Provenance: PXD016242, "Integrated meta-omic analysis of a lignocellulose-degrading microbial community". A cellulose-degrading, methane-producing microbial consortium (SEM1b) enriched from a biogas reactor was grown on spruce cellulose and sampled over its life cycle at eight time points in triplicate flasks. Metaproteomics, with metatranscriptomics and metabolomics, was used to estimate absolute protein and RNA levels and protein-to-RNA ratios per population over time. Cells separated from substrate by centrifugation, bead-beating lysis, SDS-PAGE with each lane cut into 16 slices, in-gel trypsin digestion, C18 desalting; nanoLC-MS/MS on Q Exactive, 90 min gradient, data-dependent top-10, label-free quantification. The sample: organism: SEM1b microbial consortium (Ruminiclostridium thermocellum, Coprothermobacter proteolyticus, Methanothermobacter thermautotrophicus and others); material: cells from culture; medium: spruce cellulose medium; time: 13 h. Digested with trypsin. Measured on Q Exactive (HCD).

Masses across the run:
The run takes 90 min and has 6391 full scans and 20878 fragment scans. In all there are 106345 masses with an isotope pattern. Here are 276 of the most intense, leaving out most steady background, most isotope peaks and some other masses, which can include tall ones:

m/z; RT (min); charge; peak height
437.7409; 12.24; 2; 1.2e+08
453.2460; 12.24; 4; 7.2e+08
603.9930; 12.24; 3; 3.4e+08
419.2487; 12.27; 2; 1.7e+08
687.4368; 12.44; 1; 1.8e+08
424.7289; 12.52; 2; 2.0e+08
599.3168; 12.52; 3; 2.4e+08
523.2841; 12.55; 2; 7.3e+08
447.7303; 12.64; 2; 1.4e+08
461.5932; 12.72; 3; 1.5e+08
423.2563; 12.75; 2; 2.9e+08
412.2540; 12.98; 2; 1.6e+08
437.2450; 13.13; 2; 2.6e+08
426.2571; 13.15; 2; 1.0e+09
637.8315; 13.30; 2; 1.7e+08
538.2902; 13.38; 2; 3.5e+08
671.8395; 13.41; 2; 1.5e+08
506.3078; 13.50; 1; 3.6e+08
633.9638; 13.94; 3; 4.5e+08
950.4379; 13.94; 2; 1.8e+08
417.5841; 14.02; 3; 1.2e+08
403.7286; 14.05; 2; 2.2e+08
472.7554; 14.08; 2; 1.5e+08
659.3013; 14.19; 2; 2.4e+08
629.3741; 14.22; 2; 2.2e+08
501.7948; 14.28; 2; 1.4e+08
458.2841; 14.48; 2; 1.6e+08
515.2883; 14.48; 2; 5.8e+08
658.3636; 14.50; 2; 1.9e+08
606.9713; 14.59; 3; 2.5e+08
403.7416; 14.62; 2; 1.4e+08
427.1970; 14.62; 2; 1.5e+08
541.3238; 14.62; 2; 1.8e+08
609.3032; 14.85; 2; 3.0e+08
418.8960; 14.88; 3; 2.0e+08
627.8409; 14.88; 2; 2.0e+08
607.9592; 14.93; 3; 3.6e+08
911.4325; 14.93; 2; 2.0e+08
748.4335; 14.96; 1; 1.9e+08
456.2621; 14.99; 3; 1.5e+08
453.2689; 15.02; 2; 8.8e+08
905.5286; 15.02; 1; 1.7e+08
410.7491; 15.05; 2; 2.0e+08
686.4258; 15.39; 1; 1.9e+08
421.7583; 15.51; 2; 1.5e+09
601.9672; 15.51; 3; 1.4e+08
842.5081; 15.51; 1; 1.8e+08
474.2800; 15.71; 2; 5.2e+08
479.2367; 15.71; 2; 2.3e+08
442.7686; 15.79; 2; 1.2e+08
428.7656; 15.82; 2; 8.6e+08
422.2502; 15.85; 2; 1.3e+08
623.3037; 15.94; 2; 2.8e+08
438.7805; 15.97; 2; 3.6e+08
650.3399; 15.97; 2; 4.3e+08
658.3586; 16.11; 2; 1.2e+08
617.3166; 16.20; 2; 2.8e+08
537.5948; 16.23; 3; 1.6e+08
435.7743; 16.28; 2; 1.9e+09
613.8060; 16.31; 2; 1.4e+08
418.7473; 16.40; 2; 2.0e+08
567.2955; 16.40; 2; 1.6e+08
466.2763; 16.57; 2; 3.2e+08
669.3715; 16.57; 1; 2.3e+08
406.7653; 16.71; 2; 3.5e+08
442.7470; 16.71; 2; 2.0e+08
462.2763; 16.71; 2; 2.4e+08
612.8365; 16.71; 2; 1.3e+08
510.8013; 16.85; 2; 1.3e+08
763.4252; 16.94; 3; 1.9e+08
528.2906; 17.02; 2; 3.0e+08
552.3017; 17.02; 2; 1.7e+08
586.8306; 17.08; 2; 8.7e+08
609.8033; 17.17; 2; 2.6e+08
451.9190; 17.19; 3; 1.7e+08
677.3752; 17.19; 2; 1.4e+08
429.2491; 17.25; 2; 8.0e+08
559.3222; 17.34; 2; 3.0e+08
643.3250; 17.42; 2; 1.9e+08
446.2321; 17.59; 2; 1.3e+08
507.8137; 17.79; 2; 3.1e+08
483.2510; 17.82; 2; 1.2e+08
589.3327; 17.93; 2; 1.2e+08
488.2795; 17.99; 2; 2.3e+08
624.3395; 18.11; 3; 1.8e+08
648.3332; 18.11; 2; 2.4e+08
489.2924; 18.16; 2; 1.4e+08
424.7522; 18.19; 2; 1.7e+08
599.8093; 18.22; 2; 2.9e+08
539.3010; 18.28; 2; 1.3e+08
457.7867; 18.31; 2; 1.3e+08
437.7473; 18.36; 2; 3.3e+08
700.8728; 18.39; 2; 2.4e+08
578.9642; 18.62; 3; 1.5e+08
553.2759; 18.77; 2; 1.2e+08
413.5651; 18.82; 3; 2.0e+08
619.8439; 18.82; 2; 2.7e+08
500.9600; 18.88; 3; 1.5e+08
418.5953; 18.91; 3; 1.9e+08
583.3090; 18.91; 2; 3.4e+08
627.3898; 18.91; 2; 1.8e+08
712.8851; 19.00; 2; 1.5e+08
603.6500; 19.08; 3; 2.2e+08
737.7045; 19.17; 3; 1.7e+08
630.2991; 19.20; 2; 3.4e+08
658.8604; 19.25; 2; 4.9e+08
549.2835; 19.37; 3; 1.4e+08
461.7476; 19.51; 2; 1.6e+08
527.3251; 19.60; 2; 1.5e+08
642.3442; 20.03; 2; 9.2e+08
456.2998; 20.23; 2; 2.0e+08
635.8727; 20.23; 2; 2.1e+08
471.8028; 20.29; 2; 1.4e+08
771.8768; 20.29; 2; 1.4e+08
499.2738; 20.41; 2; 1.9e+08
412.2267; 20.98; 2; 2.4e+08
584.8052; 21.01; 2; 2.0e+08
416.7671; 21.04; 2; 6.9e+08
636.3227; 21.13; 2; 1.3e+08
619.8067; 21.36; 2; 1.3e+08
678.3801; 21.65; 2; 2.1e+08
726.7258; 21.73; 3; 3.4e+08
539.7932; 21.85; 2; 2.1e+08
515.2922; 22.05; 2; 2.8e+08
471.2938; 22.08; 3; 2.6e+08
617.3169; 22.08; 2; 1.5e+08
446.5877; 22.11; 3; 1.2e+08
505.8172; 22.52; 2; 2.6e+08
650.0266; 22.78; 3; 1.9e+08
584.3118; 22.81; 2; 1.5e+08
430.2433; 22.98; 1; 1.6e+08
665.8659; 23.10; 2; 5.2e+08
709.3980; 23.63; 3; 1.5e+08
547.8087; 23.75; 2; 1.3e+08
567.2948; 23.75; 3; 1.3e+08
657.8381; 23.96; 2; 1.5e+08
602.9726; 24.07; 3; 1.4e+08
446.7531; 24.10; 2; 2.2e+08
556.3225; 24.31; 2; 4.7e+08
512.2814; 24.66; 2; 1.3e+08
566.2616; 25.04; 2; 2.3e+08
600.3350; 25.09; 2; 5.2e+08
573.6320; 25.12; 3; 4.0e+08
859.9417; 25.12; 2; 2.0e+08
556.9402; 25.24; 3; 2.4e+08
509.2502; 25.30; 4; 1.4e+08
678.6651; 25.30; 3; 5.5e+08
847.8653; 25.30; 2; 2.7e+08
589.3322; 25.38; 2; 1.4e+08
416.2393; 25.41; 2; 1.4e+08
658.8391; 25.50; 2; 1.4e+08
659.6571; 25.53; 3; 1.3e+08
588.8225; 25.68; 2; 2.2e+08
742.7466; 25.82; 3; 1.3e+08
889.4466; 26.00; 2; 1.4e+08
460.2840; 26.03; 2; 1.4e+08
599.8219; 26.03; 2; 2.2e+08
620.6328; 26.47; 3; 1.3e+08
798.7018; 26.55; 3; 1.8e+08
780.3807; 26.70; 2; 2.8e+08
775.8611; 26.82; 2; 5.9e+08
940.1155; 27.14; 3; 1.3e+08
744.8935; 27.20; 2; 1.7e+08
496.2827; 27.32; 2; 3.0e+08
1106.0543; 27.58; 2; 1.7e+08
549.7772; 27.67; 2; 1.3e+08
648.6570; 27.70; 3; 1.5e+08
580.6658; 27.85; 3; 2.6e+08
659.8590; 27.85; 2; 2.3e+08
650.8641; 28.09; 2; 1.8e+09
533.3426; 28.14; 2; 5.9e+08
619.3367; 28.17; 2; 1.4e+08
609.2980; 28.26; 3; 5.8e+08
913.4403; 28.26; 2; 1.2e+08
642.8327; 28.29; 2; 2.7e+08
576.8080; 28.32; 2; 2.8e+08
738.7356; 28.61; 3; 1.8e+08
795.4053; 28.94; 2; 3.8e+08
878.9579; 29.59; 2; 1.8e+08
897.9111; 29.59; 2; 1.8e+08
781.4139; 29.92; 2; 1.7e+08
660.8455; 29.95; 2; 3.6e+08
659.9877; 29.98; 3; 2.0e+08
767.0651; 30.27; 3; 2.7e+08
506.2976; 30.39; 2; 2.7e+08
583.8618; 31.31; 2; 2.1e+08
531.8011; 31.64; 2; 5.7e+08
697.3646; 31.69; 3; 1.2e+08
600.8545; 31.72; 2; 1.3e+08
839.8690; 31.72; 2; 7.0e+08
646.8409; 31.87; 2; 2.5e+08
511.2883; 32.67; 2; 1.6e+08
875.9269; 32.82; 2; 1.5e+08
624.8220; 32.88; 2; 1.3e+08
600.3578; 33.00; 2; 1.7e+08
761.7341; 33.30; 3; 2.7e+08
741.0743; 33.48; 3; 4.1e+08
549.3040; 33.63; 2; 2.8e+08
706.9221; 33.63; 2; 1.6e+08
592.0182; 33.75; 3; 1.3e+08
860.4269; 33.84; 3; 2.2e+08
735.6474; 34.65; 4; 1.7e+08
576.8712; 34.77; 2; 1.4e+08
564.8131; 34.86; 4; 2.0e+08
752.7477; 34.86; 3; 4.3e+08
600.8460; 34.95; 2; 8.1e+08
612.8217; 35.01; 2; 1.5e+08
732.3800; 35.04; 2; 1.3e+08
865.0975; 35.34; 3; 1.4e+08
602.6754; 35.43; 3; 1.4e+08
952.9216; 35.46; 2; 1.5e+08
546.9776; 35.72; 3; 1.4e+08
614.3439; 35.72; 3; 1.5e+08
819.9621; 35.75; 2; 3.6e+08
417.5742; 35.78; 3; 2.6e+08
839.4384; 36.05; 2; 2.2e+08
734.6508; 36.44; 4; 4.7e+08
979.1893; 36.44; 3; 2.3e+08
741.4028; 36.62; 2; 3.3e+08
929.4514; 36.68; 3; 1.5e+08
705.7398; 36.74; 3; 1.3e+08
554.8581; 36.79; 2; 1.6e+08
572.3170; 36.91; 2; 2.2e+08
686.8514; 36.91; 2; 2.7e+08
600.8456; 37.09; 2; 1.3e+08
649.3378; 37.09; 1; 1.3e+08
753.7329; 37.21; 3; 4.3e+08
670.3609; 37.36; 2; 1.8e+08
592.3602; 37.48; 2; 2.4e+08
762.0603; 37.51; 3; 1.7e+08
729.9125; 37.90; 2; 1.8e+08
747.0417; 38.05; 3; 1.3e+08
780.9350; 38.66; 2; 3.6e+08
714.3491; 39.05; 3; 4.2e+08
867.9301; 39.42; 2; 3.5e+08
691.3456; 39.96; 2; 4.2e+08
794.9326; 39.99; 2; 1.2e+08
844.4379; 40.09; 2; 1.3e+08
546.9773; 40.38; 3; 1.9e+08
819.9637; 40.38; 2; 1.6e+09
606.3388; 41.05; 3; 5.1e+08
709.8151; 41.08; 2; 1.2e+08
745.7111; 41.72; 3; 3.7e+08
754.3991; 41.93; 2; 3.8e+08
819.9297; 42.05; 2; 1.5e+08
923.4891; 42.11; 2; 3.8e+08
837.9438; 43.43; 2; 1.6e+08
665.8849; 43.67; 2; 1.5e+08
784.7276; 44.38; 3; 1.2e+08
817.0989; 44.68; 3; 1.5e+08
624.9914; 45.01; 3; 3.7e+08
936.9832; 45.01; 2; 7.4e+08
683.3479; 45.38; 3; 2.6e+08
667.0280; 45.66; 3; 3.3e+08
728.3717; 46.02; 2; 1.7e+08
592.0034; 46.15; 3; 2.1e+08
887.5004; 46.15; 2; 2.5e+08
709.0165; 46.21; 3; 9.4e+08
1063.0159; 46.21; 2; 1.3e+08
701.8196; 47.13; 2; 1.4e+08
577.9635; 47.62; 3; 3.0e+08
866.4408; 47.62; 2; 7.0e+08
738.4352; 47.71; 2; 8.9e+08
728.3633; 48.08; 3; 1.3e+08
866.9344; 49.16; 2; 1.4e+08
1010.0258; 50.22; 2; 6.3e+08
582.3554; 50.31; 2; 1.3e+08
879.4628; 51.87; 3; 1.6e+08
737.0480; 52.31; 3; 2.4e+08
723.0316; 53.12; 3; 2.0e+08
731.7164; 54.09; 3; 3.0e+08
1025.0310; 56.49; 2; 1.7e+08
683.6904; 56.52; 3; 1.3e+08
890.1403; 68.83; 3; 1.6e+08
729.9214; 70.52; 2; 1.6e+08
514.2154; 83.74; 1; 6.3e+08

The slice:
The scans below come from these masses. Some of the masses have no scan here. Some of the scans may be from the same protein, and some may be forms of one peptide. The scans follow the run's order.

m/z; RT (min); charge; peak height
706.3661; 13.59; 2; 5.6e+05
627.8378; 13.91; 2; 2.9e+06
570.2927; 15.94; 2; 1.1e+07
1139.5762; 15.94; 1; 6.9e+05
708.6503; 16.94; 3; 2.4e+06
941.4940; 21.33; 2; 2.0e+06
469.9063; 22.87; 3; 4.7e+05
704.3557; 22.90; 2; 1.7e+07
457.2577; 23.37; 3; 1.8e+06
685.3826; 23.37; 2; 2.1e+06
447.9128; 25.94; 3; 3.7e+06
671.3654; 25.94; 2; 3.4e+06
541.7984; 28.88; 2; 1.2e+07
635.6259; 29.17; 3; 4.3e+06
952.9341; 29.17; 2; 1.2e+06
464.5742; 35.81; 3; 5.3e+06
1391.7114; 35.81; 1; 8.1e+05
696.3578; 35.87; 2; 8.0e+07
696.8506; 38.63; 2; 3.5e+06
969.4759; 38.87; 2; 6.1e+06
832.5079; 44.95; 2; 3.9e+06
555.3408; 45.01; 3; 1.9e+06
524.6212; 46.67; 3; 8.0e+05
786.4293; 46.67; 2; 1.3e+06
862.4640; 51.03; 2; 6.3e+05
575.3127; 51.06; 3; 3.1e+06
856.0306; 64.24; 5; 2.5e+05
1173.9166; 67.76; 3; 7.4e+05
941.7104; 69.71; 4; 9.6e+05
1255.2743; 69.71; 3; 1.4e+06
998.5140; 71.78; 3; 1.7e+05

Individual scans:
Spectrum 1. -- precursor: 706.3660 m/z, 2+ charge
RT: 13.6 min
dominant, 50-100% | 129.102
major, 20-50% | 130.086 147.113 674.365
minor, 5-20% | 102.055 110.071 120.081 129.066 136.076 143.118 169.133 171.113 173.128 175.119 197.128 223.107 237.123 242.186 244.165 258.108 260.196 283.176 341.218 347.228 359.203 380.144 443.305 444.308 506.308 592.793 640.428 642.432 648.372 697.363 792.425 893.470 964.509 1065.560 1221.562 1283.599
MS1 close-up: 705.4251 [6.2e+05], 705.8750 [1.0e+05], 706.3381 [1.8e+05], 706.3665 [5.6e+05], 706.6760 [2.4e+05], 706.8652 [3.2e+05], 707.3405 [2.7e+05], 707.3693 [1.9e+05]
Leading candidate: KSMTATSGPGFSLK
Estimated confidence: 99%
Could also be: none
From: 2-oxoglutarate ferredoxin oxidoreductase, alpha subunit (SAMN05660923_02564, A0A1H3CVS1, Tepidimicrobium xylanilyticum)
Peak annotations:
- 120.081: imm F
- 129.102: y1-18
- 130.086: y1-17
- 147.113: y1
- 242.186: y2-18
- 260.196: y2
- 347.228: y3
- 648.372: y6
- 697.363: parent-18^2
- 792.425: y8
- 893.470: y9
- 964.509: y10
- 1065.560: y11

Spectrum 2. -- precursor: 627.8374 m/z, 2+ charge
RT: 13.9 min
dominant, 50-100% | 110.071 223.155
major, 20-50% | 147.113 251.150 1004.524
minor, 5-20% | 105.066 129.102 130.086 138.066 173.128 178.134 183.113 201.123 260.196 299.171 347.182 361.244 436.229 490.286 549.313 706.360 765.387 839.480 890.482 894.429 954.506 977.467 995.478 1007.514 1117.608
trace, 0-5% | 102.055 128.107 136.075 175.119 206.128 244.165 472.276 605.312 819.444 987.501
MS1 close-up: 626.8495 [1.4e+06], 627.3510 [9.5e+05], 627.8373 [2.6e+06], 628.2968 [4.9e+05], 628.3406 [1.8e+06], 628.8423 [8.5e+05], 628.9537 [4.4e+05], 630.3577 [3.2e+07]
Leading candidate: HINALTDETIK
Estimated confidence: 99%
Could also be: none
From: Adenylosuccinate lyase (purB, B5Y8W3, Coprothermobacter proteolyticus)
Peak annotations:
- 102.055: imm E
- 110.071: imm H
- 129.102: y1-18
- 130.086: y1-17
- 147.113: y1
- 223.155: a2
- 251.150: b2
- 260.196: y2
- 299.171: internal INA
- 347.182: b3-18
- 361.244: y3
- 436.229: b4
- 472.276: y4-18
- 490.286: y4
- 549.313: b5
- 605.312: y5
- 706.360: y6
- 765.387: b7
- 819.444: y7
- 890.482: y8
- 894.429: b8
- 977.467: b9-18
- 987.501: y9-17
- 995.478: b9
- 1004.524: y9
- 1117.608: y10

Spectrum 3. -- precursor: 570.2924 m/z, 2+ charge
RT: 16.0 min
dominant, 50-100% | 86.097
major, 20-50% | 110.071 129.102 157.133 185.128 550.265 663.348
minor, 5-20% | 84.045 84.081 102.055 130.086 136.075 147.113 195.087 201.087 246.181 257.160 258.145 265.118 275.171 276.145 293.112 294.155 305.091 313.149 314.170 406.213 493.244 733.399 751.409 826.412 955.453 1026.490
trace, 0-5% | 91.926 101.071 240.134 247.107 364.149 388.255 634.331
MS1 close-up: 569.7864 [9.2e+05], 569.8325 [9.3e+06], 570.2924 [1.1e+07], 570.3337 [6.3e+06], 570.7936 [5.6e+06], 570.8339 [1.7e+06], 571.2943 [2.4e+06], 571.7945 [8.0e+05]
Leading candidate: LAEYIGSC[Carbamidomethyl]VK
Estimated confidence: 99%
Could also be: none
From: Glycine reductase (SAMN05660923_01177, A0A1H2W627, Tepidimicrobium xylanilyticum)
Peak annotations:
- 84.045: imm E-18
- 84.081: imm K-17
- 86.097: imm L/I
- 102.055: imm E
- 129.102: y1-18
- 130.086: y1-17
- 136.075: imm Y
- 147.113: y1
- 157.133: a2
- 185.128: b2
- 201.087: internal AE
- 240.134: internal IGS-18
- 246.181: y2
- 258.145: internal IGS
- 265.118: internal EY-28
- 293.112: internal EY
- 305.091: internal GSC[Carbamidomethyl]
- 314.170: b3
- 364.149: internal AEY
- 406.213: y3
- 493.244: y4
- 550.265: y5
- 663.348: y6
- 826.412: y7
- 955.453: y8
- 1026.490: y9

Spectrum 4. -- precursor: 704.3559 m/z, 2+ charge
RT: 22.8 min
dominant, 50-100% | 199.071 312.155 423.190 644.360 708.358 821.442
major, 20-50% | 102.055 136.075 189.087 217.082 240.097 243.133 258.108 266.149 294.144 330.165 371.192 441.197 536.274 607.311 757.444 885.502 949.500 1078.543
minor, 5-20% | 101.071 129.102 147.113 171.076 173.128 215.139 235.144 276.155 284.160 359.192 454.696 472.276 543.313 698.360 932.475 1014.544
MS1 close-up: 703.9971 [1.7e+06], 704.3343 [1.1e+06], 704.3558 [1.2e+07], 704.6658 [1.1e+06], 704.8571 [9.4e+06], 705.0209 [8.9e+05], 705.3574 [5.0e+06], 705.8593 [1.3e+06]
Leading candidate: ESLEQITALM[Oxidation]EK
Estimated confidence: 99%
Could also be: none
From: 5,10-methenyltetrahydromethanopterin hydrogenase (hmd, O27211, Methanothermobacter thermautotrophicus)
Peak annotations:
- 101.071: imm Q
- 102.055: a1
- 129.102: y1-18
- 147.113: y1
- 189.087: a2
- 199.071: b2-18
- 215.139: internal IT
- 217.082: b2
- 240.097: internal EQ-18
- 243.133: internal LE
- 258.108: internal EQ
- 276.155: y2
- 312.155: b3-18
- 330.165: b3
- 359.192: y3-64
- 371.192: internal LEQ
- 423.190: y3
- 441.197: b4-18
- 472.276: y4-64
- 536.274: y4
- 543.313: y5-64
- 607.311: y5
- 644.360: y6-64
- 708.358: y6
- 757.444: y7-64
- 821.442: y7
- 885.502: y8-64
- 932.475: y8-17
- 949.500: y8
- 1014.544: y9-64
- 1078.543: y9

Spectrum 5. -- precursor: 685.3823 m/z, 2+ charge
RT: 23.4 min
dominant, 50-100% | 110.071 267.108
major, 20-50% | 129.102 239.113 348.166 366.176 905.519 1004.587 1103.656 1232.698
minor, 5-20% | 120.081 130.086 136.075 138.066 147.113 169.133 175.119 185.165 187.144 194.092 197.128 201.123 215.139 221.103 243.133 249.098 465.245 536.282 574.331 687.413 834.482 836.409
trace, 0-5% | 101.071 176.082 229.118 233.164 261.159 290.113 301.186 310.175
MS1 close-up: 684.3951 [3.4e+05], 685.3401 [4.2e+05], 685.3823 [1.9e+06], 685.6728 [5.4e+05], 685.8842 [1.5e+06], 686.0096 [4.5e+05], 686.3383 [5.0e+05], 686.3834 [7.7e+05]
Leading candidate: HEVVAFINVVSR
Estimated confidence: 99%
Could also be: none
From: Adenylosuccinate lyase (purB, B5Y8W3, Coprothermobacter proteolyticus)
Peak annotations:
- 110.071: imm H
- 120.081: imm F
- 175.119: y1
- 201.123: internal EV-28
- 229.118: internal EV
- 233.164: internal FI-28
- 239.113: a2
- 249.098: b2-18
- 261.159: internal FI
- 267.108: b2
- 348.166: b3-18
- 366.176: b3
- 465.245: b4
- 536.282: b5
- 574.331: y5
- 687.413: y6
- 834.482: y7
- 905.519: y8
- 1004.587: y9
- 1103.656: y10
- 1232.698: y11

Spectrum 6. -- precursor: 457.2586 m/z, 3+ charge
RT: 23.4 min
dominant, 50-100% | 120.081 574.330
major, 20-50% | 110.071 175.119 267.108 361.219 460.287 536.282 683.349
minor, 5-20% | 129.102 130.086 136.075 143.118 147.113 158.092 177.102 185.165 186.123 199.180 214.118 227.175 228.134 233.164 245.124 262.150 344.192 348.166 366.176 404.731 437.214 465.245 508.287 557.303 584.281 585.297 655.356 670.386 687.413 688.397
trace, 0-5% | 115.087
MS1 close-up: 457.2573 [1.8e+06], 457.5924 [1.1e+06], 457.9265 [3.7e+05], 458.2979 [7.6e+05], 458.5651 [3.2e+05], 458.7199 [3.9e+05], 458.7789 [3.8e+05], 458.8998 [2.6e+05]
The same neutral mass as scan 5, in a different charge state and at about the same time. The peaks in common include scan 5's b2, b3, b4, b5, y1, y5 and y6.
Leading candidate: HEVVAFINVVSR
Estimated confidence: 99%
Could also be: none
From: Adenylosuccinate lyase (purB, B5Y8W3, Coprothermobacter proteolyticus)
Peak annotations:
- 110.071: imm H
- 120.081: imm F
- 158.092: y1-17
- 175.119: y1
- 186.123: internal NV-28
- 214.118: internal NV
- 228.134: internal IN
- 245.124: y2-17
- 262.150: y2
- 267.108: b2
- 344.192: y3-17
- 348.166: b3-18
- 361.219: y3
- 366.176: b3
- 460.287: y4
- 465.245: b4
- 508.287: a5
- 536.282: b5
- 557.303: y5-17
- 574.330: y5
- 655.356: a6
- 670.386: y6-17
- 683.349: b6
- 687.413: y6

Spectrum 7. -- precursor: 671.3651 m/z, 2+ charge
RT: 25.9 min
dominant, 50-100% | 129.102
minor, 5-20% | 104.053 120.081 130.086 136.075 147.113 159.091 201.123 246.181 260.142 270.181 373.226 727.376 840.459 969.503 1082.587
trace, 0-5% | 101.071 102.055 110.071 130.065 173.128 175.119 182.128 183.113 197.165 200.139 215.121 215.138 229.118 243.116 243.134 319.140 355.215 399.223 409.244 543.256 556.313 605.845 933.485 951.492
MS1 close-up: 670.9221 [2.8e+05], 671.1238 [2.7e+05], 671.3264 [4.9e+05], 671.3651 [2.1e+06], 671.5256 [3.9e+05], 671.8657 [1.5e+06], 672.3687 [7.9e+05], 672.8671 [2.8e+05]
Leading candidate: MKLELGNFYVK
Estimated confidence: 99%
Could also be: none
From: Glycine reductase (SAMN05660923_01177, A0A1H2W627, Tepidimicrobium xylanilyticum)
Peak annotations:
- 102.055: imm E
- 104.053: imm M
- 120.081: imm F
- 129.102: y1-18
- 130.086: y1-17
- 136.075: imm Y
- 147.113: y1
- 215.138: internal LE-28
- 243.116: b2-17
- 243.134: internal LE
- 246.181: y2
- 260.142: b2
- 319.140: internal GNF
- 355.215: b3-18
- 373.226: b3
- 409.244: y3
- 556.313: y4
- 605.845: y10^2
- 727.376: y6
- 840.459: y7
- 933.485: b8
- 951.492: y8-18
- 969.503: y8
- 1082.587: y9

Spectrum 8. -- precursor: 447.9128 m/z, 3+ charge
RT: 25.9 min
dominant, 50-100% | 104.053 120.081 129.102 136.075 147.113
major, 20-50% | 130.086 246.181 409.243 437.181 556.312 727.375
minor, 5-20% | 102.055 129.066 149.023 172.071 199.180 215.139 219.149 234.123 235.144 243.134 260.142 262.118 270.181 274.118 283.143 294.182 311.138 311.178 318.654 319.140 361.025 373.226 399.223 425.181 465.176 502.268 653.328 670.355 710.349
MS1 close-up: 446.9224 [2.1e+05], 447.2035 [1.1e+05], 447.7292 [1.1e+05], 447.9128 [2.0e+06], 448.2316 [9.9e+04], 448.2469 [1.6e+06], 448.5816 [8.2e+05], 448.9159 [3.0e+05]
Same neutral mass as scan 7, in a different charge state and at about the same time. Recurring here: scan 7's b2, b3, y1, y2, y3, y4 and y6.
Leading candidate: MKLELGNFYVK
Estimated confidence: 99%
Could also be: none
From: Glycine reductase (SAMN05660923_01177, A0A1H2W627, Tepidimicrobium xylanilyticum)
Peak annotations:
- 102.055: imm E
- 104.053: imm M
- 120.081: imm F
- 129.102: y1-18
- 130.086: y1-17
- 136.075: imm Y
- 147.113: y1
- 172.071: internal GN
- 215.139: internal LE-28
- 234.123: internal NF-28
- 243.134: internal LE
- 246.181: y2
- 260.142: b2
- 262.118: internal NF
- 283.143: internal FY-28
- 311.138: internal FY
- 319.140: internal GNF
- 373.226: b3
- 409.243: y3
- 425.181: internal NFY
- 502.268: b4
- 556.312: y4
- 653.328: y5-17
- 670.355: y5
- 710.349: y6-17
- 727.375: y6

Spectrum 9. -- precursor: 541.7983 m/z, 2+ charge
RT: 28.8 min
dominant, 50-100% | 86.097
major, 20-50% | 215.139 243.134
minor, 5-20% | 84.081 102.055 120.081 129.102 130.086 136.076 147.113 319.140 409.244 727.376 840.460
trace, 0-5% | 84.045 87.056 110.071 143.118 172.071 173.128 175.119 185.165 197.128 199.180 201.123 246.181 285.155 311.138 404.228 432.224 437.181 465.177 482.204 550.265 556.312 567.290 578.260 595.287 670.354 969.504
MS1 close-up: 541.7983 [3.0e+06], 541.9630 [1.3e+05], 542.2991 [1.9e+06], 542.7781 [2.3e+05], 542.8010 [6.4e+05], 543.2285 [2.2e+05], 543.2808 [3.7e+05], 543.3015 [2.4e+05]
Compared with scan 7, this peptide measures about 259.13 Da lighter. Recurring here: that scan's y1, y2, y3, y4, y6, y7 and y8.
Leading candidate: LELGNFYVK
Estimated confidence: 99%
Could also be: none
From: Glycine reductase (SAMN05660923_01177, A0A1H2W627, Tepidimicrobium xylanilyticum)
Peak annotations:
- 84.045: imm E-18
- 84.081: imm K-17
- 86.097: imm L/I
- 87.056: imm N
- 102.055: imm E
- 120.081: imm F
- 129.102: y1-18
- 130.086: y1-17
- 136.076: imm Y
- 147.113: y1
- 172.071: internal GN
- 215.139: a2
- 243.134: b2
- 246.181: y2
- 285.155: internal LGN
- 311.138: internal FY
- 319.140: internal GNF
- 409.244: y3
- 432.224: internal LGNF
- 482.204: internal GNFY
- 556.312: y4
- 670.354: y5
- 727.376: y6
- 840.460: y7
- 969.504: y8

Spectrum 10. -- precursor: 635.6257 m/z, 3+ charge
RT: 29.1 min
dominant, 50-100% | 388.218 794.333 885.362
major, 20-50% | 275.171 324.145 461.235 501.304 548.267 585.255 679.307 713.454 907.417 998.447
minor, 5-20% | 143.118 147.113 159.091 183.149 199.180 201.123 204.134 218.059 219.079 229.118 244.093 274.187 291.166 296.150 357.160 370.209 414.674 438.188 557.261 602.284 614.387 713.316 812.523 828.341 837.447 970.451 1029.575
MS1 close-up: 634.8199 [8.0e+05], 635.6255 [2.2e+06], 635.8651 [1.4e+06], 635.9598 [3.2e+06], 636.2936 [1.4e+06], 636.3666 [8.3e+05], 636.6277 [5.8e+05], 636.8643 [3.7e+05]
Leading candidate: HWGGFQDGLIDMSGEGAK
Estimated confidence: 99%
Could also be: none
From: Glycine reductase (SAMN05660923_01177, A0A1H2W627, Tepidimicrobium xylanilyticum)
Peak annotations:
- 147.113: y1
- 159.091: imm W
- 201.123: y2-17
- 219.079: internal MS
- 229.118: internal ID
- 244.093: internal QD
- 275.171: y3
- 296.150: a2
- 324.145: b2
- 357.160: b6^2
- 414.674: b7^2
- 438.188: b4
- 461.235: y5
- 548.267: y6
- 557.261: a5
- 585.255: b5
- 679.307: y7
- 713.316: b6
- 794.333: y8
- 828.341: b7
- 885.362: b8
- 907.417: y9
- 970.451: a9
- 998.447: b9

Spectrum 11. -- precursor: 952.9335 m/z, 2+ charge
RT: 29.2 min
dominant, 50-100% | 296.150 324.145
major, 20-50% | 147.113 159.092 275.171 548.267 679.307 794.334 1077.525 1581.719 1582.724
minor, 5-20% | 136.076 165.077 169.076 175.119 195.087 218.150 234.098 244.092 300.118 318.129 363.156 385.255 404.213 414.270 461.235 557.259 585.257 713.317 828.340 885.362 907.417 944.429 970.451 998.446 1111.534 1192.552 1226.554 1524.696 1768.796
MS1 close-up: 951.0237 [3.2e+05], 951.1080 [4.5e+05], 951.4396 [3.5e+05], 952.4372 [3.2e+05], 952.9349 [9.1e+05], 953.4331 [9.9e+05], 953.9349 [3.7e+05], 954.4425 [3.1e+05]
The same neutral mass as scan 10, at another charge and at about the same time. Recurring here: scan 10's b9, y1, y3, y5, y6, y7, y8 and y9.
Leading candidate: HWGGFQDGLIDMSGEGAK
Estimated confidence: 99%
Could also be: none
From: Glycine reductase (SAMN05660923_01177, A0A1H2W627, Tepidimicrobium xylanilyticum)
Peak annotations:
- 147.113: y1
- 159.092: imm W
- 218.150: y2
- 244.092: internal QD
- 275.171: y3
- 296.150: a2
- 324.145: b2
- 363.156: b3-18
- 404.213: y4
- 461.235: y5
- 548.267: y6
- 557.259: a5
- 585.257: b5
- 679.307: y7
- 713.317: b6
- 794.334: y8
- 828.340: b7
- 885.362: b8
- 907.417: y9
- 970.451: a9
- 998.446: b9
- 1077.525: y11
- 1111.534: b10
- 1192.552: y12
- 1226.554: b11
- 1524.696: y15
- 1581.719: y16
- 1582.724: y16 iso1

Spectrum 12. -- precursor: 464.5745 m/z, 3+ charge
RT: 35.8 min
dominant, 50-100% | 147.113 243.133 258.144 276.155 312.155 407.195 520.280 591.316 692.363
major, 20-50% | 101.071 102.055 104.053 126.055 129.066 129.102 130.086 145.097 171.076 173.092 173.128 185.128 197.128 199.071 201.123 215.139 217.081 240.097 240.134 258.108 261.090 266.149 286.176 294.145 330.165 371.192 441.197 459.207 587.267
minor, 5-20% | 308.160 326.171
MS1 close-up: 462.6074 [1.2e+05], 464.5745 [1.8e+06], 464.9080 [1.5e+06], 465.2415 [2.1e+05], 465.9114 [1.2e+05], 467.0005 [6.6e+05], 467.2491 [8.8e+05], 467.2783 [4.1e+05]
Against scan 4, the neutral mass is about 16.00 Da lighter. The peaks in common include that scan's b2, b3, y1 and y2. Shifted by that mass: that scan's y3 to 407.195, y4 to 520.280, y5 to 591.316, y6 to 692.363.
Leading candidate: ESLEQITALMEK
Estimated confidence: 99%
Could also be: none
From: 5,10-methenyltetrahydromethanopterin hydrogenase (hmd, O27211, Methanothermobacter thermautotrophicus)
Peak annotations:
- 101.071: imm Q
- 102.055: a1
- 104.053: imm M
- 129.102: y1-18
- 130.086: y1-17
- 145.097: internal TA-28
- 147.113: y1
- 173.092: internal TA
- 173.128: internal SL-28
- 185.128: internal AL
- 197.128: internal IT-18
- 199.071: b2-18
- 201.123: internal SL
- 215.139: internal IT
- 217.081: b2
- 240.097: internal EQ-18
- 243.133: internal LE
- 258.108: internal EQ
- 258.144: y2-18
- 261.090: internal ME
- 276.155: y2
- 286.176: internal ITA
- 312.155: b3-18
- 330.165: b3
- 371.192: internal LEQ
- 407.195: y3
- 441.197: b4-18
- 459.207: b4
- 520.280: y4
- 587.267: b5
- 591.316: y5
- 692.363: y6

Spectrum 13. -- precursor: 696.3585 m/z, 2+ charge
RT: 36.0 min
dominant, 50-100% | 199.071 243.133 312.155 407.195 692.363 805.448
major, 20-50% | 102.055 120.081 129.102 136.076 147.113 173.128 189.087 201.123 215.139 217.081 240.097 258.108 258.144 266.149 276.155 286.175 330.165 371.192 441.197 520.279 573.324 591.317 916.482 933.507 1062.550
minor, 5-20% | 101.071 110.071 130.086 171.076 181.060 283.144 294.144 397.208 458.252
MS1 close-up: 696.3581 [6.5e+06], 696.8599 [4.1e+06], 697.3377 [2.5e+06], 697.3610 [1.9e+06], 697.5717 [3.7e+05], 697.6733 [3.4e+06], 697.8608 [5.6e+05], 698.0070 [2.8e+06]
The same neutral mass as scan 12, at another charge and at about the same time. Shared peaks include that scan's b2, b3, y1, y2, y3, y4, y5 and y6.
Leading candidate: ESLEQITALMEK
Estimated confidence: 99%
Could also be: none
From: 5,10-methenyltetrahydromethanopterin hydrogenase (hmd, O27211, Methanothermobacter thermautotrophicus)
Peak annotations:
- 101.071: imm Q
- 102.055: a1
- 129.102: y1-18
- 130.086: y1-17
- 147.113: y1
- 173.128: internal SL-28
- 189.087: a2
- 199.071: b2-18
- 201.123: internal SL
- 215.139: internal IT
- 217.081: b2
- 240.097: internal EQ-18
- 243.133: internal LE
- 258.108: internal EQ
- 258.144: y2-18
- 276.155: y2
- 286.175: internal ITA
- 312.155: b3-18
- 330.165: b3
- 371.192: internal LEQ
- 407.195: y3
- 441.197: b4-18
- 458.252: y8-18^2
- 520.279: y4
- 591.317: y5
- 692.363: y6
- 805.448: y7
- 916.482: y8-17
- 933.507: y8
- 1062.550: y9

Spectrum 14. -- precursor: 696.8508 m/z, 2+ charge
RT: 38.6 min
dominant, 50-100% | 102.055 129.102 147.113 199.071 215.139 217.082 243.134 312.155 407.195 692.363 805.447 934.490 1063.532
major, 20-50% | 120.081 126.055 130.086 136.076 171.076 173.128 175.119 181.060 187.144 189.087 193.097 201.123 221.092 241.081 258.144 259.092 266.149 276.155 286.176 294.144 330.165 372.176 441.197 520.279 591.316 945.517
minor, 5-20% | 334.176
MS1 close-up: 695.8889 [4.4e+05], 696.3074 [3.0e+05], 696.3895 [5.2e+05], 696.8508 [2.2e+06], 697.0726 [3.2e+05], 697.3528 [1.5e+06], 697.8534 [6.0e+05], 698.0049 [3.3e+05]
Compared with scan 13, this peptide measures about 0.98 Da heavier. Shared peaks include scan 13's b3, y1, y2, y3, y4, y5, y6 and y7. Moved by the same mass: that scan's y8 to 934.490, y9 to 1063.532.
Leading candidate: ESLEQ[Deamidated]ITALMEK
Estimated confidence: 99%
Could also be: none
From: 5,10-methenyltetrahydromethanopterin hydrogenase (hmd, O27211, Methanothermobacter thermautotrophicus)
Peak annotations:
- 102.055: a1
- 129.102: y1-18
- 130.086: y1-17
- 147.113: y1
- 173.128: internal SL-28
- 187.144: internal IT-28
- 189.087: a2
- 199.071: b2-18
- 201.123: internal SL
- 215.139: internal IT
- 217.082: b2
- 241.081: internal EQ[Deamidated]-18
- 243.134: internal LE
- 258.144: y2-18
- 259.092: internal EQ[Deamidated]
- 276.155: y2
- 286.176: internal ITA
- 312.155: b3-18
- 330.165: b3
- 372.176: internal LEQ[Deamidated]
- 407.195: y3
- 441.197: b4-18
- 520.279: y4
- 591.316: y5
- 692.363: y6
- 805.447: y7
- 934.490: y8
- 1063.532: y9

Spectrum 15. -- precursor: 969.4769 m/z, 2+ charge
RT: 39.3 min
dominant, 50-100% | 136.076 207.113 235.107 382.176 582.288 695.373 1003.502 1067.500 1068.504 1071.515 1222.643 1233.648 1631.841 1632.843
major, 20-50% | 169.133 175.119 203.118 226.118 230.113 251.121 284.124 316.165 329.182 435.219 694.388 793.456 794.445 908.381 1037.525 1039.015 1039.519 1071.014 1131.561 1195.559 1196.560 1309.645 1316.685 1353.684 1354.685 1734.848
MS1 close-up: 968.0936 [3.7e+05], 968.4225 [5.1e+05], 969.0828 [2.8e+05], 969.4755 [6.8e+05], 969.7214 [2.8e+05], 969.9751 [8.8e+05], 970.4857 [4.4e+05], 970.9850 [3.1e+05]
Leading candidate: DSVTQVLGAPAGFAQM[Oxidation]MAK
Estimated confidence: 35%
Could also be: DSVTQVLGAPAGFAQMM[Oxidation]AK 25%; other 40%
The site of the modification is ambiguous.
From: 5,10-methenyltetrahydromethanopterin hydrogenase (hmd, O27211, Methanothermobacter thermautotrophicus), if the peptide is right
Peak annotations (top candidate):
- 284.124: b3-18
- 1003.502: y10-64
- 1067.500: y10
- 1068.504: y10 iso1
- 1131.561: y12-64
- 1195.559: y12
- 1196.560: y12 iso1

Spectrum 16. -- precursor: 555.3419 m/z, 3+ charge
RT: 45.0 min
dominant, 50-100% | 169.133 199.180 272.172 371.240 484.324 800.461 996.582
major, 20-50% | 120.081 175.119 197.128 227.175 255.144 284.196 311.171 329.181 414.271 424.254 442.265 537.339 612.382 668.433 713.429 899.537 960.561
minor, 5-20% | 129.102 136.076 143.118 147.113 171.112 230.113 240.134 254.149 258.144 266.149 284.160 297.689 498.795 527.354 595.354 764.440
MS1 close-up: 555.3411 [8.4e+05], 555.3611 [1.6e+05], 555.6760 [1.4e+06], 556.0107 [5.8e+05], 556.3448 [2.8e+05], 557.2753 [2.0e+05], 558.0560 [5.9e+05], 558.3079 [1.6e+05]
Leading candidate: ILGLSALPVSTQIVPR
Estimated confidence: 99%
Could also be: none
From: Adenylosuccinate lyase (purB, B5Y8W3, Coprothermobacter proteolyticus)
Peak annotations:
- 143.118: internal LG-28
- 169.133: internal PV-28
- 171.112: internal LG
- 175.119: y1
- 197.128: internal PV
- 199.180: a2
- 227.175: b2
- 230.113: internal TQ
- 240.134: internal GLS-18
- 255.144: y2-17
- 258.144: internal GLS
- 266.149: internal PVS-18
- 272.172: y2
- 284.160: internal PVS
- 284.196: b3
- 329.181: internal GLSA
- 371.240: y3
- 442.265: internal TQIV
- 484.324: y4
- 498.795: y9^2
- 537.339: b6-18
- 595.354: y5-17
- 612.382: y5
- 668.433: b7
- 713.429: y6
- 800.461: y7
- 899.537: y8
- 996.582: y9

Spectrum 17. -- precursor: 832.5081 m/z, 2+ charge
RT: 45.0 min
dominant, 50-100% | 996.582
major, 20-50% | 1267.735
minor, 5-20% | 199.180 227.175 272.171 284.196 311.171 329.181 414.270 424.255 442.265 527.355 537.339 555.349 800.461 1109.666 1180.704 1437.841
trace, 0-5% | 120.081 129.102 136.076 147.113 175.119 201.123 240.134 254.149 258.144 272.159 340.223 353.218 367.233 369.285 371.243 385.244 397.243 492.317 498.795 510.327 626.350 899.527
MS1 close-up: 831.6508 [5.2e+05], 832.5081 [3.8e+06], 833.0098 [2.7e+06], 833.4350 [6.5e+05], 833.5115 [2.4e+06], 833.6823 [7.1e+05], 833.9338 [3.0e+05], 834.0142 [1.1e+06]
Same neutral mass as scan 16, at another charge and at about the same time. Recurring here: that scan's b3, y1, y2, y3, y7, y8, y9 and y9^2.
Leading candidate: ILGLSALPVSTQIVPR
Estimated confidence: 99%
Could also be: none
From: Adenylosuccinate lyase (purB, B5Y8W3, Coprothermobacter proteolyticus)
Peak annotations:
- 175.119: y1
- 199.180: a2
- 201.123: internal LS
- 227.175: b2
- 240.134: internal GLS-18
- 254.149: internal LSA-18
- 258.144: internal GLS
- 272.159: internal LSA
- 272.171: y2
- 284.196: b3
- 329.181: internal GLSA
- 371.243: y3
- 385.244: internal LSAL
- 397.243: internal LPVS
- 442.265: internal TQIV
- 498.795: y9^2
- 527.355: a6
- 537.339: b6-18
- 555.349: b6
- 626.350: internal PVSTQI
- 800.461: y7
- 899.527: y8
- 996.582: y9
- 1109.666: y10
- 1267.735: y12
- 1437.841: y14

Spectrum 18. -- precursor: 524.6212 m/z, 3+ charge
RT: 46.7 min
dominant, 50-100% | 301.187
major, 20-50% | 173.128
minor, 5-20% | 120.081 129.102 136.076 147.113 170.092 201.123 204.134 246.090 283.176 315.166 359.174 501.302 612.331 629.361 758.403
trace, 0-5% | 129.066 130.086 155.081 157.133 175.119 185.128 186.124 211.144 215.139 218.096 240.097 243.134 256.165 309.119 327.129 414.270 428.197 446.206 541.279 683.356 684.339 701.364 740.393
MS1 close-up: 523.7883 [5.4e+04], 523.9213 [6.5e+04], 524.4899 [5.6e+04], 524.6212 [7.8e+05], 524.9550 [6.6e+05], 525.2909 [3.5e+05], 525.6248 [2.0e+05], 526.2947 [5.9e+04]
Leading candidate: SLNMLAALEQSIPGK
Estimated confidence: 99%
Could also be: none
From: Adenylosuccinate lyase (purB, B5Y8W3, Coprothermobacter proteolyticus)
Peak annotations:
- 129.102: y1-18
- 130.086: y1-17
- 147.113: y1
- 155.081: internal PG
- 157.133: internal LA-28
- 173.128: a2
- 185.128: internal LA
- 186.124: y2-18
- 201.123: b2
- 204.134: y2
- 211.144: internal IP
- 215.139: internal LE-28
- 218.096: internal NM-28
- 243.134: internal LE
- 246.090: internal NM
- 256.165: internal LAA
- 283.176: y3-18
- 301.187: y3
- 315.166: b3
- 359.174: internal LNM
- 414.270: y4
- 428.197: b4-18
- 446.206: b4
- 501.302: y5
- 541.279: b5-18
- 612.331: y6-17
- 629.361: y6
- 683.356: b7-18
- 684.339: b7-17
- 701.364: b7
- 740.393: y7-18
- 758.403: y7

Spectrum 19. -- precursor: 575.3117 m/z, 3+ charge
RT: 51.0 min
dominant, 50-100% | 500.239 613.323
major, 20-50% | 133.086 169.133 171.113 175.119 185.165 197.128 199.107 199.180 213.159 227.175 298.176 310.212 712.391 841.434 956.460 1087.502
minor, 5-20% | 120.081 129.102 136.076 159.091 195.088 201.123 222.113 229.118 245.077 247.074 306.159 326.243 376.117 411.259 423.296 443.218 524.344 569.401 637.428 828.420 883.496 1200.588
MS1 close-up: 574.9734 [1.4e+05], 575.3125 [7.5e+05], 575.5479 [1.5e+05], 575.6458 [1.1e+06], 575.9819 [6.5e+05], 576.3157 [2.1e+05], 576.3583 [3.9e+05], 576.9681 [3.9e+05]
Leading candidate: TPVILLMDEVIGHMR
Estimated confidence: 99%
Could also be: none
From: 2-oxoglutarate ferredoxin oxidoreductase, alpha subunit (SAMN05660923_02564, A0A1H3CVS1, Tepidimicrobium xylanilyticum)
Peak annotations:
- 169.133: internal PV-28
- 171.113: a2
- 175.119: y1
- 185.165: internal VI-28
- 195.088: internal GH
- 197.128: internal PV
- 199.107: b2
- 199.180: internal IL-28
- 201.123: internal EV-28
- 213.159: internal VI
- 222.113: y3^2
- 227.175: internal IL
- 229.118: internal EV
- 245.077: internal DE
- 247.074: internal MD
- 298.176: b3
- 306.159: y2
- 310.212: internal PVI
- 326.243: internal VIL
- 376.117: internal MDE
- 411.259: b4
- 423.296: internal PVIL
- 443.218: y3
- 500.239: y4
- 524.344: b5
- 613.323: y5
- 637.428: b6
- 712.391: y6
- 841.434: y7
- 883.496: b8
- 956.460: y8
- 1087.502: y9
- 1200.588: y10

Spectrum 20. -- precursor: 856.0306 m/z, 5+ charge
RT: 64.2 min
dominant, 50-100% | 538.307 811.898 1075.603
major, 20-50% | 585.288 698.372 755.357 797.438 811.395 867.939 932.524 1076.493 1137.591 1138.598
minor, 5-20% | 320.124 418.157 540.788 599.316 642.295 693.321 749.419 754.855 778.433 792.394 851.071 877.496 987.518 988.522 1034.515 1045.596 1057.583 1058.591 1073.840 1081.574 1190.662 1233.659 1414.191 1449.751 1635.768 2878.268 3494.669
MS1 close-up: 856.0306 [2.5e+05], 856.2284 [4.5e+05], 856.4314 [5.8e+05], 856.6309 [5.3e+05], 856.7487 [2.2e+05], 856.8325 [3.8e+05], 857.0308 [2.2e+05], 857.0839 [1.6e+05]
Leading candidate: VGIDKM[Oxidation]EEHLDPGALLGTADSM[Oxidation]NFGASADILPTVFEILEK
Estimated confidence: 60%
Could also be: other 40%
From: 5,10-methenyltetrahydromethanopterin hydrogenase (hmd, O27211, Methanothermobacter thermautotrophicus), if the peptide is right
Peak annotations:
- 538.307: y9^2
- 642.295: b11^2
- 754.855: b14^2
- 778.433: y6
- 811.395: b15^2
- 811.898: b15^2 iso1
- 867.939: b16^2
- 877.496: y7
- 1057.583: y9-18
- 1058.591: y9-18 iso1
- 1075.603: y9

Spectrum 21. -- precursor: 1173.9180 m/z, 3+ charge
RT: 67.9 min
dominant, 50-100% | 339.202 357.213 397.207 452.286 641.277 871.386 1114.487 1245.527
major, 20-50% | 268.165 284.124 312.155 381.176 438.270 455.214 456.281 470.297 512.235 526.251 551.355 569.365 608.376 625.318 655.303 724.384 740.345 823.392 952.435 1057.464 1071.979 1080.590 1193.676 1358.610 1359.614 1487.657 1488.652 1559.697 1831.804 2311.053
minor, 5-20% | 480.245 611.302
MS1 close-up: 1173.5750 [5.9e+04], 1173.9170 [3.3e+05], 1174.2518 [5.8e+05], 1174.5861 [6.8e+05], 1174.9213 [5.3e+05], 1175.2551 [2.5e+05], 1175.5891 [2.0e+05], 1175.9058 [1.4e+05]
Leading candidate: not identified

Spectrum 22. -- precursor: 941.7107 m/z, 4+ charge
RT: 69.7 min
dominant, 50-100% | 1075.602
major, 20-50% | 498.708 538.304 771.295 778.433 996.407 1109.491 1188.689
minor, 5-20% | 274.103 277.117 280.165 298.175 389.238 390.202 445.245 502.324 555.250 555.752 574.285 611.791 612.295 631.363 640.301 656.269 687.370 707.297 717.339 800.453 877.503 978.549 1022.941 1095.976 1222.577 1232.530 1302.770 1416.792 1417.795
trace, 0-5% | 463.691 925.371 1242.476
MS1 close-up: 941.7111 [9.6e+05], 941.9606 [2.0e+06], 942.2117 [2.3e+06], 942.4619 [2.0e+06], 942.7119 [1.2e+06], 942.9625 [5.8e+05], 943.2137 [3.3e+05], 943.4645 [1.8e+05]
Leading candidate: M[Oxidation]EEHLDPGALLGTADSM[Oxidation]NFGASADILPTVFEILEK
Estimated confidence: 90%
Could also be: none
From: 5,10-methenyltetrahydromethanopterin hydrogenase (hmd, O27211, Methanothermobacter thermautotrophicus)
Peak annotations:
- 274.103: internal ADS
- 277.117: internal FE
- 280.165: internal PTV-18
- 298.175: internal PTV
- 389.238: y3
- 390.202: internal FEI
- 445.245: internal PTVF
- 498.708: b9^2
- 502.324: y4
- 538.304: y9^2
- 555.250: b10^2
- 555.752: b10^2 iso1
- 574.285: internal PTVFE
- 611.791: b11^2
- 612.295: b11^2 iso1
- 631.363: y5
- 640.301: b12^2
- 656.269: b5
- 687.370: internal PTVFEI
- 707.297: b6-64
- 717.339: b14-18^2
- 771.295: b6
- 778.433: y6
- 877.503: y7
- 925.371: b8
- 978.549: y8
- 996.407: b9
- 1022.941: b19-17^2
- 1075.602: y9
- 1109.491: b10
- 1188.689: y10
- 1222.577: b11
- 1416.792: y12

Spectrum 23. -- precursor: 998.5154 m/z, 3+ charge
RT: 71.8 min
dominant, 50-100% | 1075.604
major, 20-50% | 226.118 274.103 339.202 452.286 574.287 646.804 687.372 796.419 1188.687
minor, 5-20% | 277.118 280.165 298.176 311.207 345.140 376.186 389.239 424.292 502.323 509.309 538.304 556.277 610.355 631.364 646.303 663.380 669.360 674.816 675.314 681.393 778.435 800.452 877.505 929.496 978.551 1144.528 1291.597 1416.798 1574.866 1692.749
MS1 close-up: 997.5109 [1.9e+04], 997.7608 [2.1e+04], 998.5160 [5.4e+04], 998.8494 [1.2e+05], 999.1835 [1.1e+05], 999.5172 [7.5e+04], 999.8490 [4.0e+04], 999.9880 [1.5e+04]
Relative to scan 22, the neutral mass is about 770.29 Da lighter. Recurring here: scan 22's y5, y6, y7, y8, y9, y9^2, y10 and y12. Moved by the same mass: scan 22's b9 to 226.118 (b3 here), b10 to 339.202 (b4 here), b11 to 452.286 (b5 here).
Leading candidate: PGALLGTADSM[Oxidation]NFGASADILPTVFEILEK
Estimated confidence: 99%
Could also be: none
From: 5,10-methenyltetrahydromethanopterin hydrogenase (hmd, O27211, Methanothermobacter thermautotrophicus)
Peak annotations:
- 226.118: b3
- 274.103: internal ADS
- 277.118: internal FE
- 280.165: internal PTV-18
- 298.176: internal PTV
- 311.207: a4
- 339.202: b4
- 345.140: internal GTAD
- 376.186: internal VFE
- 389.239: y3
- 424.292: a5
- 452.286: b5
- 502.323: y4
- 509.309: b6
- 538.304: y9^2
- 574.287: internal PTVFE
- 610.355: b7
- 631.364: y5
- 663.380: b8-18
- 681.393: b8
- 687.372: internal PTVFEI
- 778.435: y6
- 796.419: b9
- 877.505: y7
- 978.551: y8
- 1075.604: y9
- 1144.528: b12
- 1188.687: y10
- 1291.597: b13
- 1416.798: y12
- 1574.866: y14
- 1692.749: b18

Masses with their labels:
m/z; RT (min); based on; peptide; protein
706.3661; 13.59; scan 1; KSMTATSGPGFSLK; 2-oxoglutarate ferredoxin oxidoreductase, alpha subunit (A0A1H3CVS1)
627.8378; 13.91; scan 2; HINALTDETIK; purB
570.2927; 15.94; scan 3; LAEYIGSC[Carbamidomethyl]VK; Glycine reductase (A0A1H2W627)
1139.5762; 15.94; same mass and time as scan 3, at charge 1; LAEYIGSC[Carbamidomethyl]VK; Glycine reductase (A0A1H2W627)
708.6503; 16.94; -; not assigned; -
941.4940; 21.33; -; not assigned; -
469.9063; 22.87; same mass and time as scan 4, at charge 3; ESLEQITALM[Oxidation]EK; hmd
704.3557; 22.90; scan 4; ESLEQITALM[Oxidation]EK; hmd
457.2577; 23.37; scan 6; HEVVAFINVVSR; purB
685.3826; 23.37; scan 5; HEVVAFINVVSR; purB
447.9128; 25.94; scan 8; MKLELGNFYVK; Glycine reductase (A0A1H2W627)
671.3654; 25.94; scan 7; MKLELGNFYVK; Glycine reductase (A0A1H2W627)
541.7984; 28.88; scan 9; LELGNFYVK; Glycine reductase (A0A1H2W627)
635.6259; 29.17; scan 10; HWGGFQDGLIDMSGEGAK; Glycine reductase (A0A1H2W627)
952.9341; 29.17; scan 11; HWGGFQDGLIDMSGEGAK; Glycine reductase (A0A1H2W627)
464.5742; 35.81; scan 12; ESLEQITALMEK; hmd
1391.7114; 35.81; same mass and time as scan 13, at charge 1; ESLEQITALMEK; hmd
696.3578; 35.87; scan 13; ESLEQITALMEK; hmd
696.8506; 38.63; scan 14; ESLEQ[Deamidated]ITALMEK; hmd
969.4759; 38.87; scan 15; DSVTQVLGAPAGFAQM[Oxidation]MAK (only a guess); hmd, if the peptide is right
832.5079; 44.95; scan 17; ILGLSALPVSTQIVPR; purB
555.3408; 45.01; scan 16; ILGLSALPVSTQIVPR; purB
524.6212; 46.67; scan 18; SLNMLAALEQSIPGK; purB
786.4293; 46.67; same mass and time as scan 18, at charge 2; SLNMLAALEQSIPGK; purB
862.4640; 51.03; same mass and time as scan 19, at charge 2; TPVILLMDEVIGHMR; 2-oxoglutarate ferredoxin oxidoreductase, alpha subunit (A0A1H3CVS1)
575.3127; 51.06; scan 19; TPVILLMDEVIGHMR; 2-oxoglutarate ferredoxin oxidoreductase, alpha subunit (A0A1H3CVS1)
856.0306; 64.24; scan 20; VGIDKM[Oxidation]EEHLDPGALLGTADSM[Oxidation]NFGASADILPTVFEILEK (uncertain); hmd, if the peptide is right
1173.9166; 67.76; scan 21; not assigned; -
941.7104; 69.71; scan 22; M[Oxidation]EEHLDPGALLGTADSM[Oxidation]NFGASADILPTVFEILEK; hmd
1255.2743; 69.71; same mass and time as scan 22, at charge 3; M[Oxidation]EEHLDPGALLGTADSM[Oxidation]NFGASADILPTVFEILEK; hmd
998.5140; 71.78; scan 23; PGALLGTADSM[Oxidation]NFGASADILPTVFEILEK; hmd

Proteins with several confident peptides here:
- Scans 1 and 19: 2 peptides of 2-oxoglutarate ferredoxin oxidoreductase, alpha subunit (SAMN05660923_02564, A0A1H3CVS1, Tepidimicrobium xylanilyticum). These scans cover residues 75-88 and 165-179 of its 380 residues.
- Scans 2, 5, 6, 16, 17 and 18: 4 peptides of Adenylosuccinate lyase (purB, B5Y8W3, Coprothermobacter proteolyticus). These scans cover residues 71-82, 115-125, 167-181 and 203-218 of its 432 residues.
- Scans 3, 7, 8, 9, 10 and 11: 4 peptides of Glycine reductase (SAMN05660923_01177, A0A1H2W627, Tepidimicrobium xylanilyticum). These scans cover residues 1-11, 107-124 and 163-172 of its 441 residues.
- Scans 4, 12, 13, 14, 22 and 23: 3 peptides of 5,10-methenyltetrahydromethanopterin hydrogenase (hmd, O27211, Methanothermobacter thermautotrophicus). These scans cover residues 290-301 and 307-341 of its 344 residues. Scans 15 and 20 may belong here too.